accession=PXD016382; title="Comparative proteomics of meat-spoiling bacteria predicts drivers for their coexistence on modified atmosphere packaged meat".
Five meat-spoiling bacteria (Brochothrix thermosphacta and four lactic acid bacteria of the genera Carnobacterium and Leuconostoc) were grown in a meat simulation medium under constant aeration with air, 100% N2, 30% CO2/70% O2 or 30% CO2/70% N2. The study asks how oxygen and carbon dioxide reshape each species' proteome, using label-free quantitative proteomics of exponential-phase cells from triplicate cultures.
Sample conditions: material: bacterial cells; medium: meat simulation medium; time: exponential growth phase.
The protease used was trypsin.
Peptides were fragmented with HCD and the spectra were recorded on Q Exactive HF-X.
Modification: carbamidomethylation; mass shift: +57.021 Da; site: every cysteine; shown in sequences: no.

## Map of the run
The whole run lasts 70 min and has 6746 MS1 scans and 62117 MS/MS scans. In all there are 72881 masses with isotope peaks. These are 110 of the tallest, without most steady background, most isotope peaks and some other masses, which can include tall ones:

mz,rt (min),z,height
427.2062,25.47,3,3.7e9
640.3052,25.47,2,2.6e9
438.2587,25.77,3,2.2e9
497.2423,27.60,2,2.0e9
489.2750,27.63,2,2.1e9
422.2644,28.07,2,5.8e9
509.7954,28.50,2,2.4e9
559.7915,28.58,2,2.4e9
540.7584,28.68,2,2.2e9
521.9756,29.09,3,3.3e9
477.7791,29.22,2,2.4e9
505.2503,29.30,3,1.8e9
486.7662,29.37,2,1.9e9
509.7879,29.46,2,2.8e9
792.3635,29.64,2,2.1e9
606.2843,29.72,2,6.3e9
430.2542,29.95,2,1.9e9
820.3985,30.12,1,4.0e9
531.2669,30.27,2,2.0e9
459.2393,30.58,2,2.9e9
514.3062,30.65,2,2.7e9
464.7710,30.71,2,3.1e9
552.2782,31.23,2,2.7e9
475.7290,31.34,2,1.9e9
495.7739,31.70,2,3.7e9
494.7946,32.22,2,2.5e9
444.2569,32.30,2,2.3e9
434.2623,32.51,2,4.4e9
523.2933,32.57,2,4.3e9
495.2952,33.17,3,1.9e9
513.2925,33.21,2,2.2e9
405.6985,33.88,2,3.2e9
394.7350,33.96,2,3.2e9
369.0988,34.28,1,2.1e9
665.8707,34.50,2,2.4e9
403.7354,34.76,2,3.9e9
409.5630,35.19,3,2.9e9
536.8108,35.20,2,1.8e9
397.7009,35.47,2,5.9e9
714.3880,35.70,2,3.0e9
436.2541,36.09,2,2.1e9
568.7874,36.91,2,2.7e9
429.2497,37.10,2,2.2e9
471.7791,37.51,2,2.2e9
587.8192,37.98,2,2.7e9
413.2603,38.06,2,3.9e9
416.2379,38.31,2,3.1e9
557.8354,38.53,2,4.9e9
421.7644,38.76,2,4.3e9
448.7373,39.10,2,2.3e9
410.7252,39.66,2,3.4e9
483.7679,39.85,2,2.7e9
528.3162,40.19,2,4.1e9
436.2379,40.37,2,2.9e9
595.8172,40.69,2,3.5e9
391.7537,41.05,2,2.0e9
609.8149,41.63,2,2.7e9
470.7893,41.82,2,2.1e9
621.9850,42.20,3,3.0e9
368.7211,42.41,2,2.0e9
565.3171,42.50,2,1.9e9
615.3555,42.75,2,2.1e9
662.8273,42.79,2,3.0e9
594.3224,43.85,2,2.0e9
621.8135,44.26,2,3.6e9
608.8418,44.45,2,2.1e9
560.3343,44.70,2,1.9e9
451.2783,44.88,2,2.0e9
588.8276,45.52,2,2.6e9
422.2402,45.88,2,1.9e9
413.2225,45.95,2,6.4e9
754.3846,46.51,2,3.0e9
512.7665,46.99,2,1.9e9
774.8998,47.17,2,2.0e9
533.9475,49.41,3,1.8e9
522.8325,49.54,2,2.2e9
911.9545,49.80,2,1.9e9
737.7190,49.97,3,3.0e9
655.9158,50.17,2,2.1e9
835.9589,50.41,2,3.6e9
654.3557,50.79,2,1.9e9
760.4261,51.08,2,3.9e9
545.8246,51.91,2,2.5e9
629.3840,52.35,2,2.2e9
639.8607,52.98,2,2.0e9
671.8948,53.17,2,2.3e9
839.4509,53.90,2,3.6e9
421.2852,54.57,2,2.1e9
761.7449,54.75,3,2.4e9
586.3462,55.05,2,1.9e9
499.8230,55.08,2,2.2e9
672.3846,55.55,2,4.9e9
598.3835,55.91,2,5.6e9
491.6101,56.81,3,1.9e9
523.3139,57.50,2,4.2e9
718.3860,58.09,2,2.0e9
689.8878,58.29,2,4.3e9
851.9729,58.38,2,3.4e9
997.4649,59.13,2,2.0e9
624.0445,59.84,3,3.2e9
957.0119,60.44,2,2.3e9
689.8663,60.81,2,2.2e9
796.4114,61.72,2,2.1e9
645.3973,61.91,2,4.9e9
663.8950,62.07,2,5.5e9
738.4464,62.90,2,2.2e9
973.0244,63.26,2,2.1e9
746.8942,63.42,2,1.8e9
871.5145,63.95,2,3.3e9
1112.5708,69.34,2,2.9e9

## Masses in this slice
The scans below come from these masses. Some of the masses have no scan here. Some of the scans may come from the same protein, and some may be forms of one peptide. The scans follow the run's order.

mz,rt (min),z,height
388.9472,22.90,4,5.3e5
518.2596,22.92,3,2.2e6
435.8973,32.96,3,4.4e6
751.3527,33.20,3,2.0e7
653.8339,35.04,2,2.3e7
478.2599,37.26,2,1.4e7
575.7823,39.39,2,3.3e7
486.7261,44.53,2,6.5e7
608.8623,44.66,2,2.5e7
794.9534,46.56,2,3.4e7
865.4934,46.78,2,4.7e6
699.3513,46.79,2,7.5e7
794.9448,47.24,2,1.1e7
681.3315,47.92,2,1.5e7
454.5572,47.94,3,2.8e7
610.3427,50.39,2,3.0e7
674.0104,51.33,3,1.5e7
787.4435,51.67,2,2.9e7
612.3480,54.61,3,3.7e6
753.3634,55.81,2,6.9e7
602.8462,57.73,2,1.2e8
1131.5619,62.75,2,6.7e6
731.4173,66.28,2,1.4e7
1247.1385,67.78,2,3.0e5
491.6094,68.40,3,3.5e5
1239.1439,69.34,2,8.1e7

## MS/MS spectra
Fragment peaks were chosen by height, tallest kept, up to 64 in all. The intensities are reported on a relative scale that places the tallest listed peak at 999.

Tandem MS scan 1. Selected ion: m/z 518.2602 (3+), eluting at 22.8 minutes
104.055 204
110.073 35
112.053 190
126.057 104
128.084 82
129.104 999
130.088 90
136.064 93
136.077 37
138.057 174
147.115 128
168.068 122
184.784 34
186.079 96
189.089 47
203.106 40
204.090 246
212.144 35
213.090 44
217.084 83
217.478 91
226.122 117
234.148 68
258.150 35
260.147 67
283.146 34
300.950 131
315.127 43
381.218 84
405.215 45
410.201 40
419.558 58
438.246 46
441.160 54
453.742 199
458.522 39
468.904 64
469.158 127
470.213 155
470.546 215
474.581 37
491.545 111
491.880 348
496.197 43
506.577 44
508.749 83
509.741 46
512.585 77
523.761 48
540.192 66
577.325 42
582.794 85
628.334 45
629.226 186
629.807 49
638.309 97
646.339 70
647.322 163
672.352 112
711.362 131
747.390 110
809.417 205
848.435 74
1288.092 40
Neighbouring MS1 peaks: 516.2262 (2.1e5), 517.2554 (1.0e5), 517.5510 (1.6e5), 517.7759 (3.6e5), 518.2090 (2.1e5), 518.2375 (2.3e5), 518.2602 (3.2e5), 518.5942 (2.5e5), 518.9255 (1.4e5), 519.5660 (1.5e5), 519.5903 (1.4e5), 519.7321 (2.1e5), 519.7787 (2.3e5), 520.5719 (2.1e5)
Interpreted peaks:
- 104.06: Imm-M
- 110.07: Imm-H
- 129.10: y1-H2O+
- 130.09: y1-NH3+
- 147.12: y1+
- 234.15: y2+
- 260.15: b2+
- 381.22: y3+
- 474.58: y12+++
- 509.74: b9-NH3++
- 512.59: p-NH3+++
- 523.76: y9-NH3++
- 582.79: y10++
- 628.33: y5-H2O+
- 638.31: y11-H2O++
- 646.34: y5+
- 647.32: y11++
- 711.36: y12++
- 747.39: y6+
- 848.44: y7+
Candidate: MKETTNTTQHFSK, probability 0.99

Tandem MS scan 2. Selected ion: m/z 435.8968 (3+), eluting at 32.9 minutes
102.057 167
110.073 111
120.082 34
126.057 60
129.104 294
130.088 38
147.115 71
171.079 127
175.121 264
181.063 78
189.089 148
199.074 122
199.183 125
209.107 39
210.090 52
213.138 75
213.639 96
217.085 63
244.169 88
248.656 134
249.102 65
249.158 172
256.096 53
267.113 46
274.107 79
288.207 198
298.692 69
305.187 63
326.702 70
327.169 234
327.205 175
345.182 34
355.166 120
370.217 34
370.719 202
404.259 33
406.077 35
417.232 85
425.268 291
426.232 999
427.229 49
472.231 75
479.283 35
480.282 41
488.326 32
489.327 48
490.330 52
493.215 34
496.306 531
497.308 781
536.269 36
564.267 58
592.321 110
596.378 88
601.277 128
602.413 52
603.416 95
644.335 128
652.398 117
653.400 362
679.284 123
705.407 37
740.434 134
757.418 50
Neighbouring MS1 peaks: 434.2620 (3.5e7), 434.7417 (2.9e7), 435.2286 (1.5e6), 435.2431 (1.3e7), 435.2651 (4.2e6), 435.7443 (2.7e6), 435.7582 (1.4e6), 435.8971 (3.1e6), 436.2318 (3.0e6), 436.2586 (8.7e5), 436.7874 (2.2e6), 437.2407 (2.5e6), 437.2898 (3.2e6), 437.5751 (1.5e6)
Interpreted peaks:
- 102.06: Imm-E
- 129.10: y1-H2O+
- 130.09: y1-NH3+
- 147.12: y1+
- 305.19: y3+
- 404.26: y4+
- 472.23: b5+
- 592.32: y6+
- 601.28: b6+
- 705.41: y7+
Candidate: RGSNGELGMVTGK, probability 0.90

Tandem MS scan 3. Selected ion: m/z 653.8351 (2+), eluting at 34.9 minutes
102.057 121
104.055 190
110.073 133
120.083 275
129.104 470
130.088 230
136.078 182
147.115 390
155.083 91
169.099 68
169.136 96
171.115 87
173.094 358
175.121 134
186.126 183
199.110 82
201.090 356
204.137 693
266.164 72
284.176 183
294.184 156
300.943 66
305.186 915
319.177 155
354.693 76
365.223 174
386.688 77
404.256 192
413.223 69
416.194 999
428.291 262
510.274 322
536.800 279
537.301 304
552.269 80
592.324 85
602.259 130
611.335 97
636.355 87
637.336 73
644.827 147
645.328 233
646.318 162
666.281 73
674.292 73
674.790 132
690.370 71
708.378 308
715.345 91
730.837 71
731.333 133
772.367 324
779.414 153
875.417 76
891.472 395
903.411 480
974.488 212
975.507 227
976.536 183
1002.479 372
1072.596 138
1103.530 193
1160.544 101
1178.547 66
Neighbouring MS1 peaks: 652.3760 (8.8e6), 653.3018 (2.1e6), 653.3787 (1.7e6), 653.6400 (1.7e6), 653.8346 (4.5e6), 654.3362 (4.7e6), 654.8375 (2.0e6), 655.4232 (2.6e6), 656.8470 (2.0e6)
Relative to scan 2, this peptide measures about 0.99 Da heavier. Recurring here: scan 2's y1+, y3+, y4+ and y6+. Moved by the same mass: scan 2's b6+ to 602.26.
Interpreted peaks:
- 102.06: Imm-E
- 104.06: Imm-M
- 129.10: y1-H2O+
- 130.09: y1-NH3+
- 147.12: y1+
- 171.12: int(LG)
- 186.13: y2-H2O+
- 204.14: y2+
- 305.19: y3+
- 386.69: b8++
- 404.26: y4+
- 416.19: b4+
- 552.27: b11++
- 592.32: y6+
- 602.26: b6+
- 644.83: p-H2O++
- 645.33: p-H2O++ isotope
- 715.35: b7+
- 772.37: b8+
- 875.42: a9+
- 891.47: y9+
- 903.41: b9+
- 974.49: a10+
- 1002.48: b10+
- 1103.53: b11+
- 1160.54: b12+
Candidate: RGSN[+0.9840]GELGMVTGK, probability 0.99

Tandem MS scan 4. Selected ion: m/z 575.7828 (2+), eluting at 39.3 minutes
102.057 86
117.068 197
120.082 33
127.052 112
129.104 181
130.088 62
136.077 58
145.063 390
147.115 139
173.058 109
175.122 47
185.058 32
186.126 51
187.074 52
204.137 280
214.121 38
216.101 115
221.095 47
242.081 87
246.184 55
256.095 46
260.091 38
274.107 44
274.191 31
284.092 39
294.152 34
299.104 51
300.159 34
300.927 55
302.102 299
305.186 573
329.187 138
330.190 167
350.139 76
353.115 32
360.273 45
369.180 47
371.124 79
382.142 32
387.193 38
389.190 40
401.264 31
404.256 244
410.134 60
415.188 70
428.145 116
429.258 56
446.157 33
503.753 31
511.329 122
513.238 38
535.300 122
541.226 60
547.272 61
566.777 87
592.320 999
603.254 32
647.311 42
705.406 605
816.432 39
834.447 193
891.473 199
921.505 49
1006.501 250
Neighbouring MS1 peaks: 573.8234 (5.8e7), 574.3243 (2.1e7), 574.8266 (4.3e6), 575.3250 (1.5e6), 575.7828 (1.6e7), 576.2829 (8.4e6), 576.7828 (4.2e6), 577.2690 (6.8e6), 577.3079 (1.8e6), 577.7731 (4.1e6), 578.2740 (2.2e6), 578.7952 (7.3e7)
Against scan 3, this peptide measures about 156.10 Da lighter. The peaks in common include that scan's y1+, y2+, y3+, y4+, y6+ and y9+. Moved by the same mass: that scan's b4+ to 260.09 (b3+ here), b6+ to 446.16 (b5+ here).
Interpreted peaks:
- 102.06: Imm-E
- 117.07: a2+
- 127.05: b2-H2O+
- 129.10: y1-H2O+
- 130.09: y1-NH3+
- 145.06: b2+
- 147.12: y1+
- 173.06: int(N[+0.9840]G)
- 186.13: y2-H2O+
- 187.07: int(GE)
- 204.14: y2+
- 242.08: b3-H2O+
- 260.09: b3+
- 284.09: int(N[+0.9840]GE-H2O)
- 299.10: b4-H2O+
- 300.16: int(GEL)
- 302.10: int(N[+0.9840]GE)
- 305.19: y3+
- 389.19: int(GMVT)
- 404.26: y4+
- 415.19: int(N[+0.9840]GEL)
- 428.15: b5-H2O+
- 446.16: b5+
- 503.75: y10++
- 535.30: y5+
- 547.27: y11++
- 566.78: p-H2O++
- 592.32: y6+
- 705.41: y7+
- 816.43: y8-H2O+
- 834.45: y8+
- 891.47: y9+
- 1006.50: y10+
Candidate: GSN[+0.9840]GELGMVTGK, probability 0.99

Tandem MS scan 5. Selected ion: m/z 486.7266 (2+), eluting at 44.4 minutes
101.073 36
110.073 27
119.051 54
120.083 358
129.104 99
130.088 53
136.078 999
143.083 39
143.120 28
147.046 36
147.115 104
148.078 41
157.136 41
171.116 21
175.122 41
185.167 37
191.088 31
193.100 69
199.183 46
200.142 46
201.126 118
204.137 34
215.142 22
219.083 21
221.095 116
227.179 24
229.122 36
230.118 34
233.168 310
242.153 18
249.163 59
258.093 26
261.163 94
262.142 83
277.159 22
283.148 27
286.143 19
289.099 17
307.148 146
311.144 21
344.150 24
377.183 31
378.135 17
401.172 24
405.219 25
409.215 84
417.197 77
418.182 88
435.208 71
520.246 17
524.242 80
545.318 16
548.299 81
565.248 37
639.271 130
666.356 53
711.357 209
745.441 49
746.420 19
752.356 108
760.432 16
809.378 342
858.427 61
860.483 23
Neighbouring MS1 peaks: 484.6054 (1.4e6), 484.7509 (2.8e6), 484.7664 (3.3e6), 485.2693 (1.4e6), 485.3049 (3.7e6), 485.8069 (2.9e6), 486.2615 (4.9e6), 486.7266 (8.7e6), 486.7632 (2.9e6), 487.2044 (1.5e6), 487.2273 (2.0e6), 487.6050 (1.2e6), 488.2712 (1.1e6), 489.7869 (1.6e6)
Interpreted peaks:
- 120.08: Imm-F
- 129.10: y1-H2O+
- 130.09: y1-NH3+
- 136.08: Imm-Y
- 143.12: int(GL-CO)
- 147.12: y1+
- 171.12: int(GL)
- 193.10: a2+
- 201.13: int(LD-CO)
- 221.10: b2+
- 229.12: int(LD)
- 262.14: y2+
- 286.14: int(GLD)
- 344.15: int(LDD)
- 378.14: int(DDF)
- 401.17: int(GLDD)
- 409.22: y3+
- 524.24: y4+
- 639.27: y5+
- 752.36: y6+
- 809.38: y7+
Candidate: YGLDDFDK, probability 0.99

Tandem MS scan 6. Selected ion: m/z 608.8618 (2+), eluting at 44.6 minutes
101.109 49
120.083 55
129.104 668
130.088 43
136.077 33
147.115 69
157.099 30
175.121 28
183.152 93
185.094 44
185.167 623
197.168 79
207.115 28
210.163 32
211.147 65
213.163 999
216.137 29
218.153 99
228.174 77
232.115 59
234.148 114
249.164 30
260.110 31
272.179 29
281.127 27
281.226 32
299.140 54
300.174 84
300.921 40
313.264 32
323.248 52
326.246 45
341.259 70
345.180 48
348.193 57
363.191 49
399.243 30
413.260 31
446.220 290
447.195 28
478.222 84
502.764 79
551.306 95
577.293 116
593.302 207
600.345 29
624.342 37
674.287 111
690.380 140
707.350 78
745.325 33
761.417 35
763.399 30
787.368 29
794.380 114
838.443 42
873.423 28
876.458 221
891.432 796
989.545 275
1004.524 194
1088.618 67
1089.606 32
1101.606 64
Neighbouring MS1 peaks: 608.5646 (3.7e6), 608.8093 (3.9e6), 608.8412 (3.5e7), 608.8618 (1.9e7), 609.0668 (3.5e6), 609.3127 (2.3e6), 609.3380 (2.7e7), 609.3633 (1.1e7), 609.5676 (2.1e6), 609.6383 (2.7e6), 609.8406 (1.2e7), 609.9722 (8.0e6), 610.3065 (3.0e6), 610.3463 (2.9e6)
Interpreted peaks:
- 101.11: a1+
- 129.10: y1-H2O+
- 130.09: y1-NH3+
- 147.12: y1+
- 210.16: b2-H2O+
- 211.15: b2-NH3+
- 216.14: y2-H2O+
- 228.17: b2+
- 234.15: y2+
- 313.26: a3+
- 323.25: b3-H2O+
- 341.26: b3+
- 345.18: y3-H2O+
- 363.19: y3+
- 399.24: int(VIW)
- 413.26: int(IWI)
- 478.22: y4+
- 577.29: y5+
- 600.35: p-NH3++
- 690.38: y6+
- 876.46: y7+
- 989.55: y8+
- 1088.62: y9+
Candidate: KVIWIVDESK, probability 0.99
Probably co-isolated: IVIPSNPYDAK, charge 2, m/z 608.84; its peaks: b2+ 213.16, y2+ 218.15, b3+ 326.25, y5+ 593.30, y6+ 707.35, y7+ 794.38, y8+ 891.43, y9+ 1004.52

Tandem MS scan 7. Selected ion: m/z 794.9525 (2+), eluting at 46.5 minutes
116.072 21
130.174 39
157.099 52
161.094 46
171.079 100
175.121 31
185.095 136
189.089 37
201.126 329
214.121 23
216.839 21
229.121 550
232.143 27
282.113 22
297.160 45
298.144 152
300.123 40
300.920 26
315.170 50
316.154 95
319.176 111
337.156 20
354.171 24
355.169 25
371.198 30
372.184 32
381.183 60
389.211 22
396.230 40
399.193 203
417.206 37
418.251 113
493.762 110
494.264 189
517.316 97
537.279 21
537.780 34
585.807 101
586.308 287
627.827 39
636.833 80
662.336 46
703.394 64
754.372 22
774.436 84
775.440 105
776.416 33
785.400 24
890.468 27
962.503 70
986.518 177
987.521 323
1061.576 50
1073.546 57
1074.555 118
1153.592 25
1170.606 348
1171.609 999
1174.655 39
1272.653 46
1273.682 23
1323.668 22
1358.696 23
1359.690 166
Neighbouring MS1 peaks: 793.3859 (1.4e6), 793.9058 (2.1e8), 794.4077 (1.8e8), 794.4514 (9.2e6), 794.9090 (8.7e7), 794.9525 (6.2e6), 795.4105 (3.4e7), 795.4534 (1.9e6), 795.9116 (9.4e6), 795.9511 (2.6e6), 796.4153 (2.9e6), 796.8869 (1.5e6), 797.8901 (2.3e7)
Interpreted peaks:
- 214.12: b2+
- 297.16: b3-H2O+
- 298.14: b3-NH3+
- 315.17: b3+
- 396.23: b4-H2O+
- 962.50: y9+
- 1061.58: y10+
- 1174.66: y11+
Candidate: VNTVIVGYENGPVVK at M+1, probability 0.80

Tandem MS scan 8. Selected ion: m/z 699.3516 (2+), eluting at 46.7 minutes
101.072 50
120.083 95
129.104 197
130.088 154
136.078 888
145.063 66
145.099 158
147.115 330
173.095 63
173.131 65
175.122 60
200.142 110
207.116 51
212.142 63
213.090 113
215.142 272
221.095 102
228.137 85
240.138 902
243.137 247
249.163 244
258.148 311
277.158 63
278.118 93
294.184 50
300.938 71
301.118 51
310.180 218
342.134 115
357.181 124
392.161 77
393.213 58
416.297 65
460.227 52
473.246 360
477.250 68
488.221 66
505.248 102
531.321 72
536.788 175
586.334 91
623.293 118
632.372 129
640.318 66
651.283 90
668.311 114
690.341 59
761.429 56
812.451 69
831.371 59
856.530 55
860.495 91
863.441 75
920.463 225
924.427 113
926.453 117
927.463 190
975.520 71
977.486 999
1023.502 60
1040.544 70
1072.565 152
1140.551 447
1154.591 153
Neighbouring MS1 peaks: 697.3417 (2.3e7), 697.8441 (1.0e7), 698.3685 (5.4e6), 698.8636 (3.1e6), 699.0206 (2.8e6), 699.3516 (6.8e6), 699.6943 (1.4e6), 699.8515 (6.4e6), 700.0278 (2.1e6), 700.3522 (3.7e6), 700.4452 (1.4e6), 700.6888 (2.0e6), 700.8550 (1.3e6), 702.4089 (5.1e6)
Interpreted peaks:
- 129.10: y1-H2O+
- 130.09: y1-NH3+
- 136.08: Imm-Y
- 145.06: b2+
- 147.12: y1+
- 200.14: int(NI-CO)
- 221.10: int(YG)
- 228.14: int(NI)
- 240.14: b3-H2O+
- 249.16: int(LY-CO)
- 258.15: b3+
- 277.16: int(LY)
- 278.12: int(YN)
- 310.18: y2+
- 392.16: int(GGYN)
- 460.23: b5-H2O+
- 473.25: y3+
- 586.33: y4+
- 690.34: p-H2O++
- 863.44: y6+
- 920.46: y7+
- 977.49: y8+
- 1140.55: y9+
Candidate: GSLYGGYNIYYK, probability 0.99

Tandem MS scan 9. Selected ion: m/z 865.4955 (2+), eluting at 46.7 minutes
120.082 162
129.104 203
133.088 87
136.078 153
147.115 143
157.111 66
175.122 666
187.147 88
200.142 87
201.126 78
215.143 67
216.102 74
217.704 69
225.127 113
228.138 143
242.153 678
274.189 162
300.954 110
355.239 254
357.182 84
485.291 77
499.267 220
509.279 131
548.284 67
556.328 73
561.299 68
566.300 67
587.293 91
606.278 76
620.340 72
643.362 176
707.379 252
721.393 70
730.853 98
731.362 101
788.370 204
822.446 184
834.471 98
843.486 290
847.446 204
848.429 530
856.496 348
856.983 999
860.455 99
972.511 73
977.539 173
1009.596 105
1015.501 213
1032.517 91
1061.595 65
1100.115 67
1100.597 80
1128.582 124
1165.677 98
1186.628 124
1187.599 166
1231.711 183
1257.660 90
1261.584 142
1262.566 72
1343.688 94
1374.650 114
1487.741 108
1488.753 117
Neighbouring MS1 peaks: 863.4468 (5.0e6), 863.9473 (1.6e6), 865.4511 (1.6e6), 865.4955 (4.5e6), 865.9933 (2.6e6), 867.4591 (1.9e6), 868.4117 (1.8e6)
Interpreted peaks:
- 157.11: y1-H2O+
- 175.12: y1+
- 499.27: b4+
- 721.39: y7+
- 834.47: y8+
- 856.50: p-H2O++
- 856.98: p-NH3++
- 1009.60: b9+
- 1061.60: y10+
- 1165.68: b11+
- 1231.71: y12+
Candidate: RVNEGLNIIGVTTSTR, probability 0.90

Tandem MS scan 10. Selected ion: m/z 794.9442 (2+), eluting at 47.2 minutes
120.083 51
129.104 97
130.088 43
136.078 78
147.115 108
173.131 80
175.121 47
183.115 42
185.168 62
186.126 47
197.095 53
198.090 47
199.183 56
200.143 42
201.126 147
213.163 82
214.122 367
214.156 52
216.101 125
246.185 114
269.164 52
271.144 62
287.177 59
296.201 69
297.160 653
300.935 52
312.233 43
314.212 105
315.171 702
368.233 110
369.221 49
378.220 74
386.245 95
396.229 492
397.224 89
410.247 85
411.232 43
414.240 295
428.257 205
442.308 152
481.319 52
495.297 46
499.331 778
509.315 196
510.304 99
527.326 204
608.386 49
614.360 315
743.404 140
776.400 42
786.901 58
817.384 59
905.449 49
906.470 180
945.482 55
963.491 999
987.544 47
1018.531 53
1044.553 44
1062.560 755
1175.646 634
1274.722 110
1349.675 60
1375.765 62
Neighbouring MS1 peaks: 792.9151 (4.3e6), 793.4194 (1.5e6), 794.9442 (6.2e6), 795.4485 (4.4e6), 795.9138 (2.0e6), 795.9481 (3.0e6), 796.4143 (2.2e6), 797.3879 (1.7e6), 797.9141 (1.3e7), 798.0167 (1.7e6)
Interpreted peaks:
- 129.10: y1-H2O+
- 130.09: y1-NH3+
- 136.08: Imm-Y
- 147.12: y1+
- 173.13: int(TV-CO)
- 183.12: int(TV-H2O)
- 185.17: int(VI-CO)
- 186.13: a2+
- 197.10: b2-NH3+
- 198.09: int(NT-H2O)
- 201.13: int(TV)
- 213.16: int(VI)
- 214.12: b2+
- 216.10: int(NT)
- 246.19: y2+
- 287.18: a3+
- 296.20: int(PVV)
- 297.16: b3-H2O+
- 312.23: int(VIV)
- 314.21: int(TVI)
- 315.17: b3+
- 386.25: a4+
- 396.23: b4-H2O+
- 414.24: b4+
- 428.26: int(NTVI)
- 442.31: y4+
- 499.33: y5+
- 509.32: b5-H2O+
- 510.30: b5-NH3+
- 527.33: b5+
- 608.39: b6-H2O+
- 614.36: y6+
- 743.40: y7+
- 906.47: y8+
- 945.48: y9-H2O+
- 963.49: y9+
- 1044.55: y10-H2O+
- 1062.56: y10+
- 1175.65: y11+
- 1274.72: y12+
- 1375.77: y13+
Candidate: VNTVIVGYEN[+0.9840]GPVVK, probability 0.99

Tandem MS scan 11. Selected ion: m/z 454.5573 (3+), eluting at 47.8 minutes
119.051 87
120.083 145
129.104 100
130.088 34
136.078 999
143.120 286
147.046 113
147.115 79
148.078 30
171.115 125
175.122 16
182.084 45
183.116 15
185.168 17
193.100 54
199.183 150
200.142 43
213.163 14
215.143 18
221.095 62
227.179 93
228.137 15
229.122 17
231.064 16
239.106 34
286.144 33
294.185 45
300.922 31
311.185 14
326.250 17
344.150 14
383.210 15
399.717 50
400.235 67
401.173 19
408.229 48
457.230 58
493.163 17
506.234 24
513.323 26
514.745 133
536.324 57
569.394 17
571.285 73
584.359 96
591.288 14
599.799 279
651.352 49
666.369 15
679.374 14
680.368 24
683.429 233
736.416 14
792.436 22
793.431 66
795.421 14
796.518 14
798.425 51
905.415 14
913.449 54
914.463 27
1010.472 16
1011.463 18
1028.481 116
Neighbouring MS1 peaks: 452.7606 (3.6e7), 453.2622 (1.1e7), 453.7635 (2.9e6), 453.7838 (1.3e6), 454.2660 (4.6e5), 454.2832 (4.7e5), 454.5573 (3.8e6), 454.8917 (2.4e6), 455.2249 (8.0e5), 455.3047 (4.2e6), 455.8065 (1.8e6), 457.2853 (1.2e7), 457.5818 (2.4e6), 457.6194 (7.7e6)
Compared with scan 5, this peptide measures about 389.21 Da heavier. Recurring here: scan 5's b2+ and y1+. Shifted by that mass: scan 5's y2+ to 651.35 (y5+ here), y3+ to 798.43 (y6+ here), y4+ to 913.45 (y7+ here), y5+ to 1028.48 (y8+ here).
Interpreted peaks:
- 120.08: Imm-F
- 129.10: y1-H2O+
- 130.09: y1-NH3+
- 136.08: Imm-Y
- 143.12: int(GL-CO)
- 147.12: y1+
- 171.12: int(GL)
- 193.10: a2+
- 221.10: b2+
- 229.12: int(LD)
- 231.06: int(DD)
- 286.14: int(GLD)
- 294.19: y2+
- 344.15: int(LDD)
- 399.72: y6++
- 401.17: int(GLDD)
- 408.23: y3+
- 457.23: y7++
- 493.16: int(DDFD)
- 506.23: y8-NH3++
- 514.75: y8++
- 536.32: y4+
- 571.29: y9++
- 591.29: y10-NH3++
- 599.80: y10++
- 651.35: y5+
- 798.43: y6+
- 913.45: y7+
- 1010.47: y8-H2O+
- 1011.46: y8-NH3+
- 1028.48: y8+
Candidate: YGLDDFDKNFK, probability 0.99

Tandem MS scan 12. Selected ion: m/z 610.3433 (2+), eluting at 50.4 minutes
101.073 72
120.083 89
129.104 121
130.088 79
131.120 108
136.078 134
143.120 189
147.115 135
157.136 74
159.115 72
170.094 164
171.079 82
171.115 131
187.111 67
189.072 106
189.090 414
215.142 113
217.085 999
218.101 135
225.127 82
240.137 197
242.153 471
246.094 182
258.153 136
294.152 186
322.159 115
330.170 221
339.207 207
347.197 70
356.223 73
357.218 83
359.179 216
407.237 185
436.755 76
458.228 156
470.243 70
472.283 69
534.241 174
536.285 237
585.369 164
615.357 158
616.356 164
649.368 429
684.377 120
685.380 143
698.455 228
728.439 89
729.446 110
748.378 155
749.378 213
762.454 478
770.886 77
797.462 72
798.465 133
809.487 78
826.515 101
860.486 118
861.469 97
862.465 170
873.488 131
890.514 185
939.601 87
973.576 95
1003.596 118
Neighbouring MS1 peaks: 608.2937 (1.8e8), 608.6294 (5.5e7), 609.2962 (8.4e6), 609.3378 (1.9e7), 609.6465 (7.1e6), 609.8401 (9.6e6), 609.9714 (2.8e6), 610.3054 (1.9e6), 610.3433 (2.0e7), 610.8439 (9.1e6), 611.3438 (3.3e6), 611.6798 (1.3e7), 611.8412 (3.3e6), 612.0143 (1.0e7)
Interpreted peaks:
- 101.07: Imm-Q
- 129.10: y1-H2O+
- 130.09: y1-NH3+
- 147.12: y1+
- 189.09: a2+
- 217.09: b2+
- 294.15: y2+
- 330.17: b3+
- 356.22: int(IIE)
- 407.24: y3+
- 436.76: y7-H2O++
- 458.23: b4+
- 472.28: y4-CH4SO+
- 536.29: y4+
- 585.37: y5-CH4SO+
- 649.37: y5+
- 698.46: y6-CH4SO+
- 762.45: y6+
- 826.52: y7-CH4SO+
- 873.49: y7-NH3+
- 890.51: y7+
- 939.60: y8-CH4SO+
- 1003.60: y8+
Candidate: SELQIIELM[+15.9949]K, probability 0.99

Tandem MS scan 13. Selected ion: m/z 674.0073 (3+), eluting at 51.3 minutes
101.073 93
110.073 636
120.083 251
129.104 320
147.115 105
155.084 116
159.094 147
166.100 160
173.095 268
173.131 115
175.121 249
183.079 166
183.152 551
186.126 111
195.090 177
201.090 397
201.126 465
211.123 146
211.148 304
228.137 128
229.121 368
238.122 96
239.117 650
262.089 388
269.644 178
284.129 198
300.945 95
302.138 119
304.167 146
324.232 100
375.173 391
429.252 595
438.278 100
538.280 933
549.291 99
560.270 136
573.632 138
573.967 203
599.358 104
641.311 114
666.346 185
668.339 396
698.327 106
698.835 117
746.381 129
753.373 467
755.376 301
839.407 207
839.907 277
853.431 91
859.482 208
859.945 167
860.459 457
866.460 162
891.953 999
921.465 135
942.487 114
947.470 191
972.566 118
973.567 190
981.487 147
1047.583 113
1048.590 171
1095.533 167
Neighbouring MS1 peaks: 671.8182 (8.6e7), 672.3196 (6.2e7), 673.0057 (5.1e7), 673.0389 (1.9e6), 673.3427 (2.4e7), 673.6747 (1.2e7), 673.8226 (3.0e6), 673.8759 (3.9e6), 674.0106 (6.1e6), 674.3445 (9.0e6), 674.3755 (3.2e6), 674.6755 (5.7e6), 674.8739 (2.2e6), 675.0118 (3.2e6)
Interpreted peaks:
- 101.07: Imm-Q
- 110.07: Imm-H
- 159.09: Imm-W
- 173.10: a2+
- 175.12: y1+
- 183.08: b2-H2O+
- 201.09: b2+
- 269.64: y4++
- 284.13: b3-H2O+
- 302.14: b3+
- 304.17: y2+
- 324.23: int(PIL)
- 438.28: int(PILN)
- 538.28: y4+
- 573.63: y14+++
- 573.97: y14+++ isotope
- 641.31: y10++
- 666.35: y5+
- 668.34: p-NH3+++
- 698.33: y11++
- 698.84: y11++ isotope
- 753.37: y6+
- 859.95: y14++
- 866.46: y7+
- 981.49: y8+
- 1095.53: y9+
Candidate: EATPILNWNDLSQPHER, probability 0.90
Probably co-isolated: M[+15.9949]NLILM[+15.9949]GLPGAGK, charge 2, m/z 673.87; its peaks: y1+ 147.12, b2+ 262.09, b3+ 375.17, y5+ 429.25, y7+ 599.36, y9+ 859.48, y10+ 972.57

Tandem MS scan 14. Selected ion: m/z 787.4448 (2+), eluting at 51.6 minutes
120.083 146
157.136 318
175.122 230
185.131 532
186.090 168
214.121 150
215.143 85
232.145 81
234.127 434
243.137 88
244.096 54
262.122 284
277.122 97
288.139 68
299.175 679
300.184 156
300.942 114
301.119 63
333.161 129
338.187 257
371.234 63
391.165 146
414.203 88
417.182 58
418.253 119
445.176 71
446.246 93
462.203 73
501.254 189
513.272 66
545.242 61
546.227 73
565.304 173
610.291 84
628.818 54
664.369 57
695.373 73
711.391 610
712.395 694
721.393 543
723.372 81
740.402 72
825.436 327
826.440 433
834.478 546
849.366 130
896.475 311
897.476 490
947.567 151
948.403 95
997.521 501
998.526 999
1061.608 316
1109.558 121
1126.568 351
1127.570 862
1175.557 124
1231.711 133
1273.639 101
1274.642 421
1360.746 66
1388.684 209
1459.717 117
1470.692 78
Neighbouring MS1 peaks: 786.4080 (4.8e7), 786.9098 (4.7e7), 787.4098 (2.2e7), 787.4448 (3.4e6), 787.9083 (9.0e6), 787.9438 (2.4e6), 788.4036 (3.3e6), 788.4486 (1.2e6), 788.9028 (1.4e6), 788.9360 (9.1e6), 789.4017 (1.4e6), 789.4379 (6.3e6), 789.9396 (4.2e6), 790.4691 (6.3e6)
Against scan 9, this peptide measures about 156.10 Da lighter. The peaks in common include that scan's y1+, y7+, y8+, y10+ and y12+.
Interpreted peaks:
- 175.12: y1+
- 214.12: b2+
- 446.25: y4-H2O+
- 513.27: b5+
- 565.30: y5+
- 610.29: b6-NH3+
- 664.37: y6+
- 721.39: y7+
- 723.37: b7-NH3+
- 740.40: b7+
- 834.48: y8+
- 947.57: y9+
- 1061.61: y10+
- 1231.71: y12+
- 1360.75: y13+
Candidate: VNEGLNIIGVTTSTR, probability 0.99
Probably co-isolated: IANFETANPLYYR, charge 2, m/z 786.41; its peaks: b2+ 185.13, b3+ 299.18, y2+ 338.19, y3+ 501.25, y5+ 711.39, y6+ 825.44, y7+ 896.48, y8+ 997.52, y9+ 1126.57, y10+ 1273.64

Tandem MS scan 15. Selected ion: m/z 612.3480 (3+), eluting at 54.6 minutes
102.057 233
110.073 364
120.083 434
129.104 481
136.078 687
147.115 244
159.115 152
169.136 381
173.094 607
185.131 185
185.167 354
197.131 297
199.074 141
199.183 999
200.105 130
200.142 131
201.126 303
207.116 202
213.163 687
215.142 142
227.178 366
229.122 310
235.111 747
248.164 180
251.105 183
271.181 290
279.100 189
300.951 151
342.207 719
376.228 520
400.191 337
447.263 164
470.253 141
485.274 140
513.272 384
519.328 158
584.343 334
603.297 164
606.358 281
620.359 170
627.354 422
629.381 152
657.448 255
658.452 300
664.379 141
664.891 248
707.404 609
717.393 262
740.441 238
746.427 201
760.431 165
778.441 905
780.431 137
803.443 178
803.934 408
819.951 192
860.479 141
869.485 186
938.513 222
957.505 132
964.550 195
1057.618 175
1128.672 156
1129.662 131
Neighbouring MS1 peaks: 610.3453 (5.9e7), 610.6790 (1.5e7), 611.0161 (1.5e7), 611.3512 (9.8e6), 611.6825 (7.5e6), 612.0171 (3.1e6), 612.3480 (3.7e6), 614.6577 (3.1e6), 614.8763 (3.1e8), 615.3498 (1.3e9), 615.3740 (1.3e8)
Interpreted peaks: -
Candidate: no reliable match

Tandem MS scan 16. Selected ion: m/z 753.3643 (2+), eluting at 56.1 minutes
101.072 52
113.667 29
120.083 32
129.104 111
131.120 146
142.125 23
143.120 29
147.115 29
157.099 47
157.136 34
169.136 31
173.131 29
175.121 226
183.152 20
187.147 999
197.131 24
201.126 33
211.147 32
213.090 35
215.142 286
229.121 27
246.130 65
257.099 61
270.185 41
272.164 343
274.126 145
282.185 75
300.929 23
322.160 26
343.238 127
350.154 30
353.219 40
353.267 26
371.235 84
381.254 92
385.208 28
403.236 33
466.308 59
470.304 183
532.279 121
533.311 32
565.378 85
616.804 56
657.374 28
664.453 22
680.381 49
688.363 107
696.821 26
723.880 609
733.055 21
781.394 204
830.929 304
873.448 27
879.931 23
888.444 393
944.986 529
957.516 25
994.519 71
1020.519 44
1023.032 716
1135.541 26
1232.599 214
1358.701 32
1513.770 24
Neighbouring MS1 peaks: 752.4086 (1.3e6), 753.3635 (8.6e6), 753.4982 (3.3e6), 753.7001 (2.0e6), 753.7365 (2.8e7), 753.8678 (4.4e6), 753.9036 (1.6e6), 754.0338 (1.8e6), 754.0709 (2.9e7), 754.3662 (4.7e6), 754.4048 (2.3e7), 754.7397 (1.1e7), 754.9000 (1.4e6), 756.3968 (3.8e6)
Interpreted peaks:
- 120.08: Imm-F
- 129.10: y1-H2O+
- 147.12: y1+
- 246.13: a2+
- 274.13: b2+
- 616.80: y10++
- 657.37: y5+
- 696.82: y11++
- 873.45: y7+
- 1020.52: y8+
- 1135.54: y9+
- 1232.60: y10+
Candidate: ICPDFSEYSFLK, probability 0.90

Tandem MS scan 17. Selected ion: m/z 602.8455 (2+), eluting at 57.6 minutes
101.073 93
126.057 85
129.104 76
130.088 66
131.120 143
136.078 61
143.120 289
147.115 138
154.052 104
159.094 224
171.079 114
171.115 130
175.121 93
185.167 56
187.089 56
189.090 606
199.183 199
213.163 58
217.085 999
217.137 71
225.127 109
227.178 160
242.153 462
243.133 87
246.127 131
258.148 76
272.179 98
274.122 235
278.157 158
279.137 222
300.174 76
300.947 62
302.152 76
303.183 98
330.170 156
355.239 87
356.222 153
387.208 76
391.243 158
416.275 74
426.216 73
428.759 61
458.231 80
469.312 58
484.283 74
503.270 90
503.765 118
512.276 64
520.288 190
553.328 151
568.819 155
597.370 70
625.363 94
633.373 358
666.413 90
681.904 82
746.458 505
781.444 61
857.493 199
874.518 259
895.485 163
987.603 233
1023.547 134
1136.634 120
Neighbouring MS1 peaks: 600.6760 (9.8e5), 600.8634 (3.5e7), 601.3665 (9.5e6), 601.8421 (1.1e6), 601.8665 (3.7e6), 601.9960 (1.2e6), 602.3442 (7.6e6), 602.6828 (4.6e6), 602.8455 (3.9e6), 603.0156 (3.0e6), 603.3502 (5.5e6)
Interpreted peaks:
- 101.07: Imm-Q
- 129.10: y1-H2O+
- 130.09: y1-NH3+
- 147.12: y1+
- 189.09: a2+
- 199.18: int(II-CO)
- 217.09: b2+
- 227.18: int(II)
- 242.15: int(LQ)
- 278.16: y2+
- 330.17: b3+
- 355.24: int(LQI)
- 356.22: int(IIE)
- 391.24: y3+
- 428.76: y7-H2O++
- 458.23: b4+
- 469.31: int(IIEL)
- 484.28: int(ELQI)
- 520.29: y4+
- 633.37: y5+
- 746.46: y6+
- 857.49: y7-NH3+
- 874.52: y7+
- 987.60: y8+
Candidate: SELQIIELMK at M+1, probability 0.99

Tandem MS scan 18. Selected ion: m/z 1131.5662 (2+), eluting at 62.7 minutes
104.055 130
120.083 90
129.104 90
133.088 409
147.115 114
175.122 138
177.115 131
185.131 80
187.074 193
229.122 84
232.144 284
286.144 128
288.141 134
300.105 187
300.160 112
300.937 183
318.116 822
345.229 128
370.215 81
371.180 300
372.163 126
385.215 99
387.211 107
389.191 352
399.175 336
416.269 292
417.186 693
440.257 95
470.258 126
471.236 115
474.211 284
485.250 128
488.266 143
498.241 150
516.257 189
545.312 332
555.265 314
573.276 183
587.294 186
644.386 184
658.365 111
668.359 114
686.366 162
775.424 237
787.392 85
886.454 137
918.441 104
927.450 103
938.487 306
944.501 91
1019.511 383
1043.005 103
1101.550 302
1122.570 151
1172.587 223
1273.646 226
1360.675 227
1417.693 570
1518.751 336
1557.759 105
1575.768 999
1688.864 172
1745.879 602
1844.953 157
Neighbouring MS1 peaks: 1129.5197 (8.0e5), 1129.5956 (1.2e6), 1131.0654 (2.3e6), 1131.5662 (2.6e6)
Interpreted peaks:
- 104.06: Imm-M
- 175.12: y1+
- 185.13: int(AL)
- 187.07: b2+
- 229.12: int(VE)
- 232.14: y2+
- 288.14: int(GMV)
- 300.11: b3-H2O+
- 300.16: int(VEA)
- 318.12: b3+
- 345.23: y3+
- 387.21: int(GMVV)
- 389.19: a4+
- 399.18: b4-H2O+
- 416.27: y4+
- 417.19: b4+
- 498.24: b5-H2O+
- 516.26: b5+
- 545.31: y5+
- 555.27: b6-H2O+
- 573.28: b6+
- 644.39: y6+
- 658.37: a7+
- 668.36: b7-H2O+
- 686.37: b7+
- 775.42: y7+
- 938.49: y8+
- 1101.55: y9+
- 1172.59: y10+
- 1273.65: y11+
- 1360.68: y12+
- 1417.69: y13+
- 1518.75: y14+
- 1557.76: y15-H2O+
- 1575.77: y15+
- 1688.86: y16+
- 1745.88: y17+
- 1844.95: y18+
Candidate: EGMVVGLGTGSTAYYMVEALGR at M+1, probability 0.99

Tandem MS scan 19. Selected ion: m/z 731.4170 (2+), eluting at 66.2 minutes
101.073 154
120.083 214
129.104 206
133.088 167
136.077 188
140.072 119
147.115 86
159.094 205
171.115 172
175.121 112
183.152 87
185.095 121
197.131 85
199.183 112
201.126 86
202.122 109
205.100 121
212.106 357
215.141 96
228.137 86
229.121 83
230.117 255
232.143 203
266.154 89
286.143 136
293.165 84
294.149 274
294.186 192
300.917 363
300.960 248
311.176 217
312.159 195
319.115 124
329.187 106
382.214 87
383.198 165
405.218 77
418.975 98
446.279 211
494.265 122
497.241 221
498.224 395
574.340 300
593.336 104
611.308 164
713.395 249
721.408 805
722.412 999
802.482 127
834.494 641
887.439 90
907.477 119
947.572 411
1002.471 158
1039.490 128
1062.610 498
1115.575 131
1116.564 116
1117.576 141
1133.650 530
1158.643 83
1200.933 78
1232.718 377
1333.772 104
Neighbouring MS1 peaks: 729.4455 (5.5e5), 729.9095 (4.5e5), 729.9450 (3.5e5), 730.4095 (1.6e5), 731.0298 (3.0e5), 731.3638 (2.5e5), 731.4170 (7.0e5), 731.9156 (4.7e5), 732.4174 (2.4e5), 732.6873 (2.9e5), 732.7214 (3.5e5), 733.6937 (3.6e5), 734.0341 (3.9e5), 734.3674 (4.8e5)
Interpreted peaks:
- 101.07: a1+
- 120.08: Imm-F
- 171.12: int(VA)
- 175.12: y1+
- 197.13: int(TL-H2O)
- 201.13: int(TV)
- 202.12: a2+
- 212.11: b2-H2O+
- 215.14: int(TL)
- 229.12: int(DL)
- 230.12: b2+
- 232.14: y2+
- 286.14: int(VAD)
- 311.18: b3-H2O+
- 312.16: b3-NH3+
- 329.19: b3+
- 382.21: b4-H2O+
- 383.20: b4-NH3+
- 446.28: y4+
- 497.24: b5-H2O+
- 498.22: b5-NH3+
- 574.34: y5+
- 611.31: b6-NH3+
- 721.41: y6+
- 722.41: p-H2O++
- 834.49: y7+
- 1062.61: y9+
- 1133.65: y10+
- 1232.72: y11+
- 1333.77: y12+
Candidate: QTVADLLFQTLGR, probability 0.99

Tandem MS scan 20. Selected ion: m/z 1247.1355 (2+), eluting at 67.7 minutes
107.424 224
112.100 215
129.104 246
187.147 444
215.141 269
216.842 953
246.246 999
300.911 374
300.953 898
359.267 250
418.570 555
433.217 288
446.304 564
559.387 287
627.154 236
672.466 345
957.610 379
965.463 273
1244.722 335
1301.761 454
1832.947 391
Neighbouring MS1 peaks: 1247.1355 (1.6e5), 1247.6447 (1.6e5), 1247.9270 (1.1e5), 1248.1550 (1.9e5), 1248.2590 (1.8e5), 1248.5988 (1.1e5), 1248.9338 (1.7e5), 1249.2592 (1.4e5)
Interpreted peaks:
- 129.10: y1-H2O+
- 187.15: a2+
- 215.14: b2+
- 359.27: y3+
- 433.22: b4+
- 446.30: y4+
- 559.39: y5+
- 672.47: y6+
- 957.61: y9+
- 1244.72: y11+
- 1301.76: y12+
- 1832.95: y17+
Candidate: TIAM[+15.9949]LDGSEEEGWTGEVLLSVLK, probability 0.90

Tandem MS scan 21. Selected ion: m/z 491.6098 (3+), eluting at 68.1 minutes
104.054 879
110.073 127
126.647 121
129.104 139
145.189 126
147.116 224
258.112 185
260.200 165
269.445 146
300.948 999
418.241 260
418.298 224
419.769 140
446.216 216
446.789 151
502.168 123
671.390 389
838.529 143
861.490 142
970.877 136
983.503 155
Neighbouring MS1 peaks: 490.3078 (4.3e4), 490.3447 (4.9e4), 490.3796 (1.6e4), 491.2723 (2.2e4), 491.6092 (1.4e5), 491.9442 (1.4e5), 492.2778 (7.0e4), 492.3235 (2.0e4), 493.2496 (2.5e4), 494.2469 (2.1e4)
Interpreted peaks: -
Candidate: none found

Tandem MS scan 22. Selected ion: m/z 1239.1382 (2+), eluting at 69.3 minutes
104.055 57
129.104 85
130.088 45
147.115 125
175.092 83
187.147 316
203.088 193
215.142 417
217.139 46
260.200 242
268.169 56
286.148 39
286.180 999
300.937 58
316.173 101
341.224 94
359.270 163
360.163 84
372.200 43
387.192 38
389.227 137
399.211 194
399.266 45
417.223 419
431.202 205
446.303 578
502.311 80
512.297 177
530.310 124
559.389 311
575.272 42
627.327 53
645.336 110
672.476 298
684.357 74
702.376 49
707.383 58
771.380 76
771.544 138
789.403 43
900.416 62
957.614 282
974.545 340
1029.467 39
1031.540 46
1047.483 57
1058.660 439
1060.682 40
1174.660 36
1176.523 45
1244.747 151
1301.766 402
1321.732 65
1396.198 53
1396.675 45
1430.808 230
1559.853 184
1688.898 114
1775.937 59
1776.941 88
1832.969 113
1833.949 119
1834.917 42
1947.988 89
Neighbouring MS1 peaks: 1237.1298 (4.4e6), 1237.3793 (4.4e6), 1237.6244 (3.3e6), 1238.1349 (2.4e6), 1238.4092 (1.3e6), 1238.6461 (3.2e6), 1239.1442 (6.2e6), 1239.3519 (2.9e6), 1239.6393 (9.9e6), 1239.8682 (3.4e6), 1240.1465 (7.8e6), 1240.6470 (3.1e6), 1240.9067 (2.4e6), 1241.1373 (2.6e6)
Compared with scan 20, this peptide measures about 15.99 Da lighter. The peaks in common include scan 20's b2+, y3+, y4+, y5+, y6+, y9+, y11+ and y12+. Shifted by that mass: that scan's b4+ to 417.22.
Interpreted peaks:
- 104.06: Imm-M
- 129.10: y1-H2O+
- 130.09: y1-NH3+
- 147.12: y1+
- 175.09: int(AM-CO)
- 187.15: a2+
- 203.09: int(AM)
- 215.14: b2+
- 260.20: y2+
- 268.17: b3-H2O+
- 286.18: b3+
- 316.17: int(IAM)
- 359.27: y3+
- 360.16: int(MLD)
- 387.19: int(TGEV)
- 389.23: a4+
- 399.21: b4-H2O+
- 417.22: b4+
- 431.20: int(AMLD)
- 446.30: y4+
- 502.31: a5+
- 512.30: b5-H2O+
- 530.31: b5+
- 559.39: y5+
- 627.33: b6-H2O+
- 645.34: b6+
- 672.48: y6+
- 771.38: b8-H2O+
- 771.54: y7+
- 957.61: y9+
- 1029.47: b10-H2O+
- 1047.48: b10+
- 1058.66: y10+
- 1176.52: b11+
- 1244.75: y11+
- 1301.77: y12+
- 1430.81: y13+
- 1559.85: y14+
- 1688.90: y15+
- 1775.94: y16+
- 1776.94: y16+ isotope
- 1947.99: y18+
Candidate: TIAMLDGSEEEGWTGEVLLSVLK, probability 0.90

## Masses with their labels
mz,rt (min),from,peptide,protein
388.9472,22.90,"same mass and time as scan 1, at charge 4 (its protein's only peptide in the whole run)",MKETTNTTQHFSK,Hemolysin III family protein (A0AAW8RBF2) (rests on one peptide)
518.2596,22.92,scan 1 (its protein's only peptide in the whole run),MKETTNTTQHFSK,Hemolysin III family protein (A0AAW8RBF2) (rests on one peptide)
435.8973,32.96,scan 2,RGSNGELGMVTGK,Uncharacterized protein (A0A2R8A294)
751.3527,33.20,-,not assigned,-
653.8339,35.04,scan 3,RGSN[+0.9840]GELGMVTGK,Uncharacterized protein (A0A2R8A294)
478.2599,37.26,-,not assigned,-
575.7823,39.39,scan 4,GSN[+0.9840]GELGMVTGK,Uncharacterized protein (A0A2R8A294)
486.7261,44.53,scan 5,YGLDDFDK,Uncharacterized protein (A0A2R8A294)
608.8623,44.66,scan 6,KVIWIVDESK,rpiA
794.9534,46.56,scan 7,VNTVIVGYENGPVVK at M+1 (uncertain),"rpiA, if the peptide is right"
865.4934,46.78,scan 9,RVNEGLNIIGVTTSTR,rpiA
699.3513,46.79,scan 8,GSLYGGYNIYYK,Uncharacterized protein (A0A2R8A294)
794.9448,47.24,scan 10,VNTVIVGYEN[+0.9840]GPVVK,rpiA
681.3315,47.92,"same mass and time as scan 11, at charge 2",YGLDDFDKNFK,Uncharacterized protein (A0A2R8A294)
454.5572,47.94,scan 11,YGLDDFDKNFK,Uncharacterized protein (A0A2R8A294)
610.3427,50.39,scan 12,SELQIIELM[+15.9949]K,Uncharacterized protein (A0A2R8A294)
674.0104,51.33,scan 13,EATPILNWNDLSQPHER,Rrf2 family transcriptional regulator (A0AAW8R8I5)
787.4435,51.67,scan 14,VNEGLNIIGVTTSTR,rpiA
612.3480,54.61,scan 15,not assigned,-
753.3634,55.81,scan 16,ICPDFSEYSFLK,Uncharacterized protein (A0A2R8A294)
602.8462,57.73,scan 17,SELQIIELMK at M+1,Uncharacterized protein (A0A2R8A294)
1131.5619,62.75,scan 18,EGMVVGLGTGSTAYYMVEALGR at M+1,rpiA
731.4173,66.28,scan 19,QTVADLLFQTLGR,Rrf2 family transcriptional regulator (A0AAW8R8I5)
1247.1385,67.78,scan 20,TIAM[+15.9949]LDGSEEEGWTGEVLLSVLK,Uncharacterized protein (A0A2R8A294)
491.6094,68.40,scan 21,not assigned,-
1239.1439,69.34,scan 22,TIAMLDGSEEEGWTGEVLLSVLK,Uncharacterized protein (A0A2R8A294)

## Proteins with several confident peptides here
- Scans 2, 3, 4, 5, 8, 11, 12, 16, 17, 20 and 22: 8 peptides of Uncharacterized protein (CKN69_13170, A0A2R8A294). These scans cover residues 6-15, 17-28, 34-58 and 64-97 of its 103 residues.
- Scans 6, 9, 10, 14 and 18: 5 peptides of Ribose-5-phosphate isomerase A (rpiA, A0A5E9H5K3). These scans cover residues 17-54, 111-120 and 206-220 of its 223 residues. Scan 7 may belong here too.
- Scans 13 and 19: 2 peptides of Rrf2 family transcriptional regulator (MX635_06100, A0AAW8R8I5). These scans cover residues 132-161 of its 170 residues.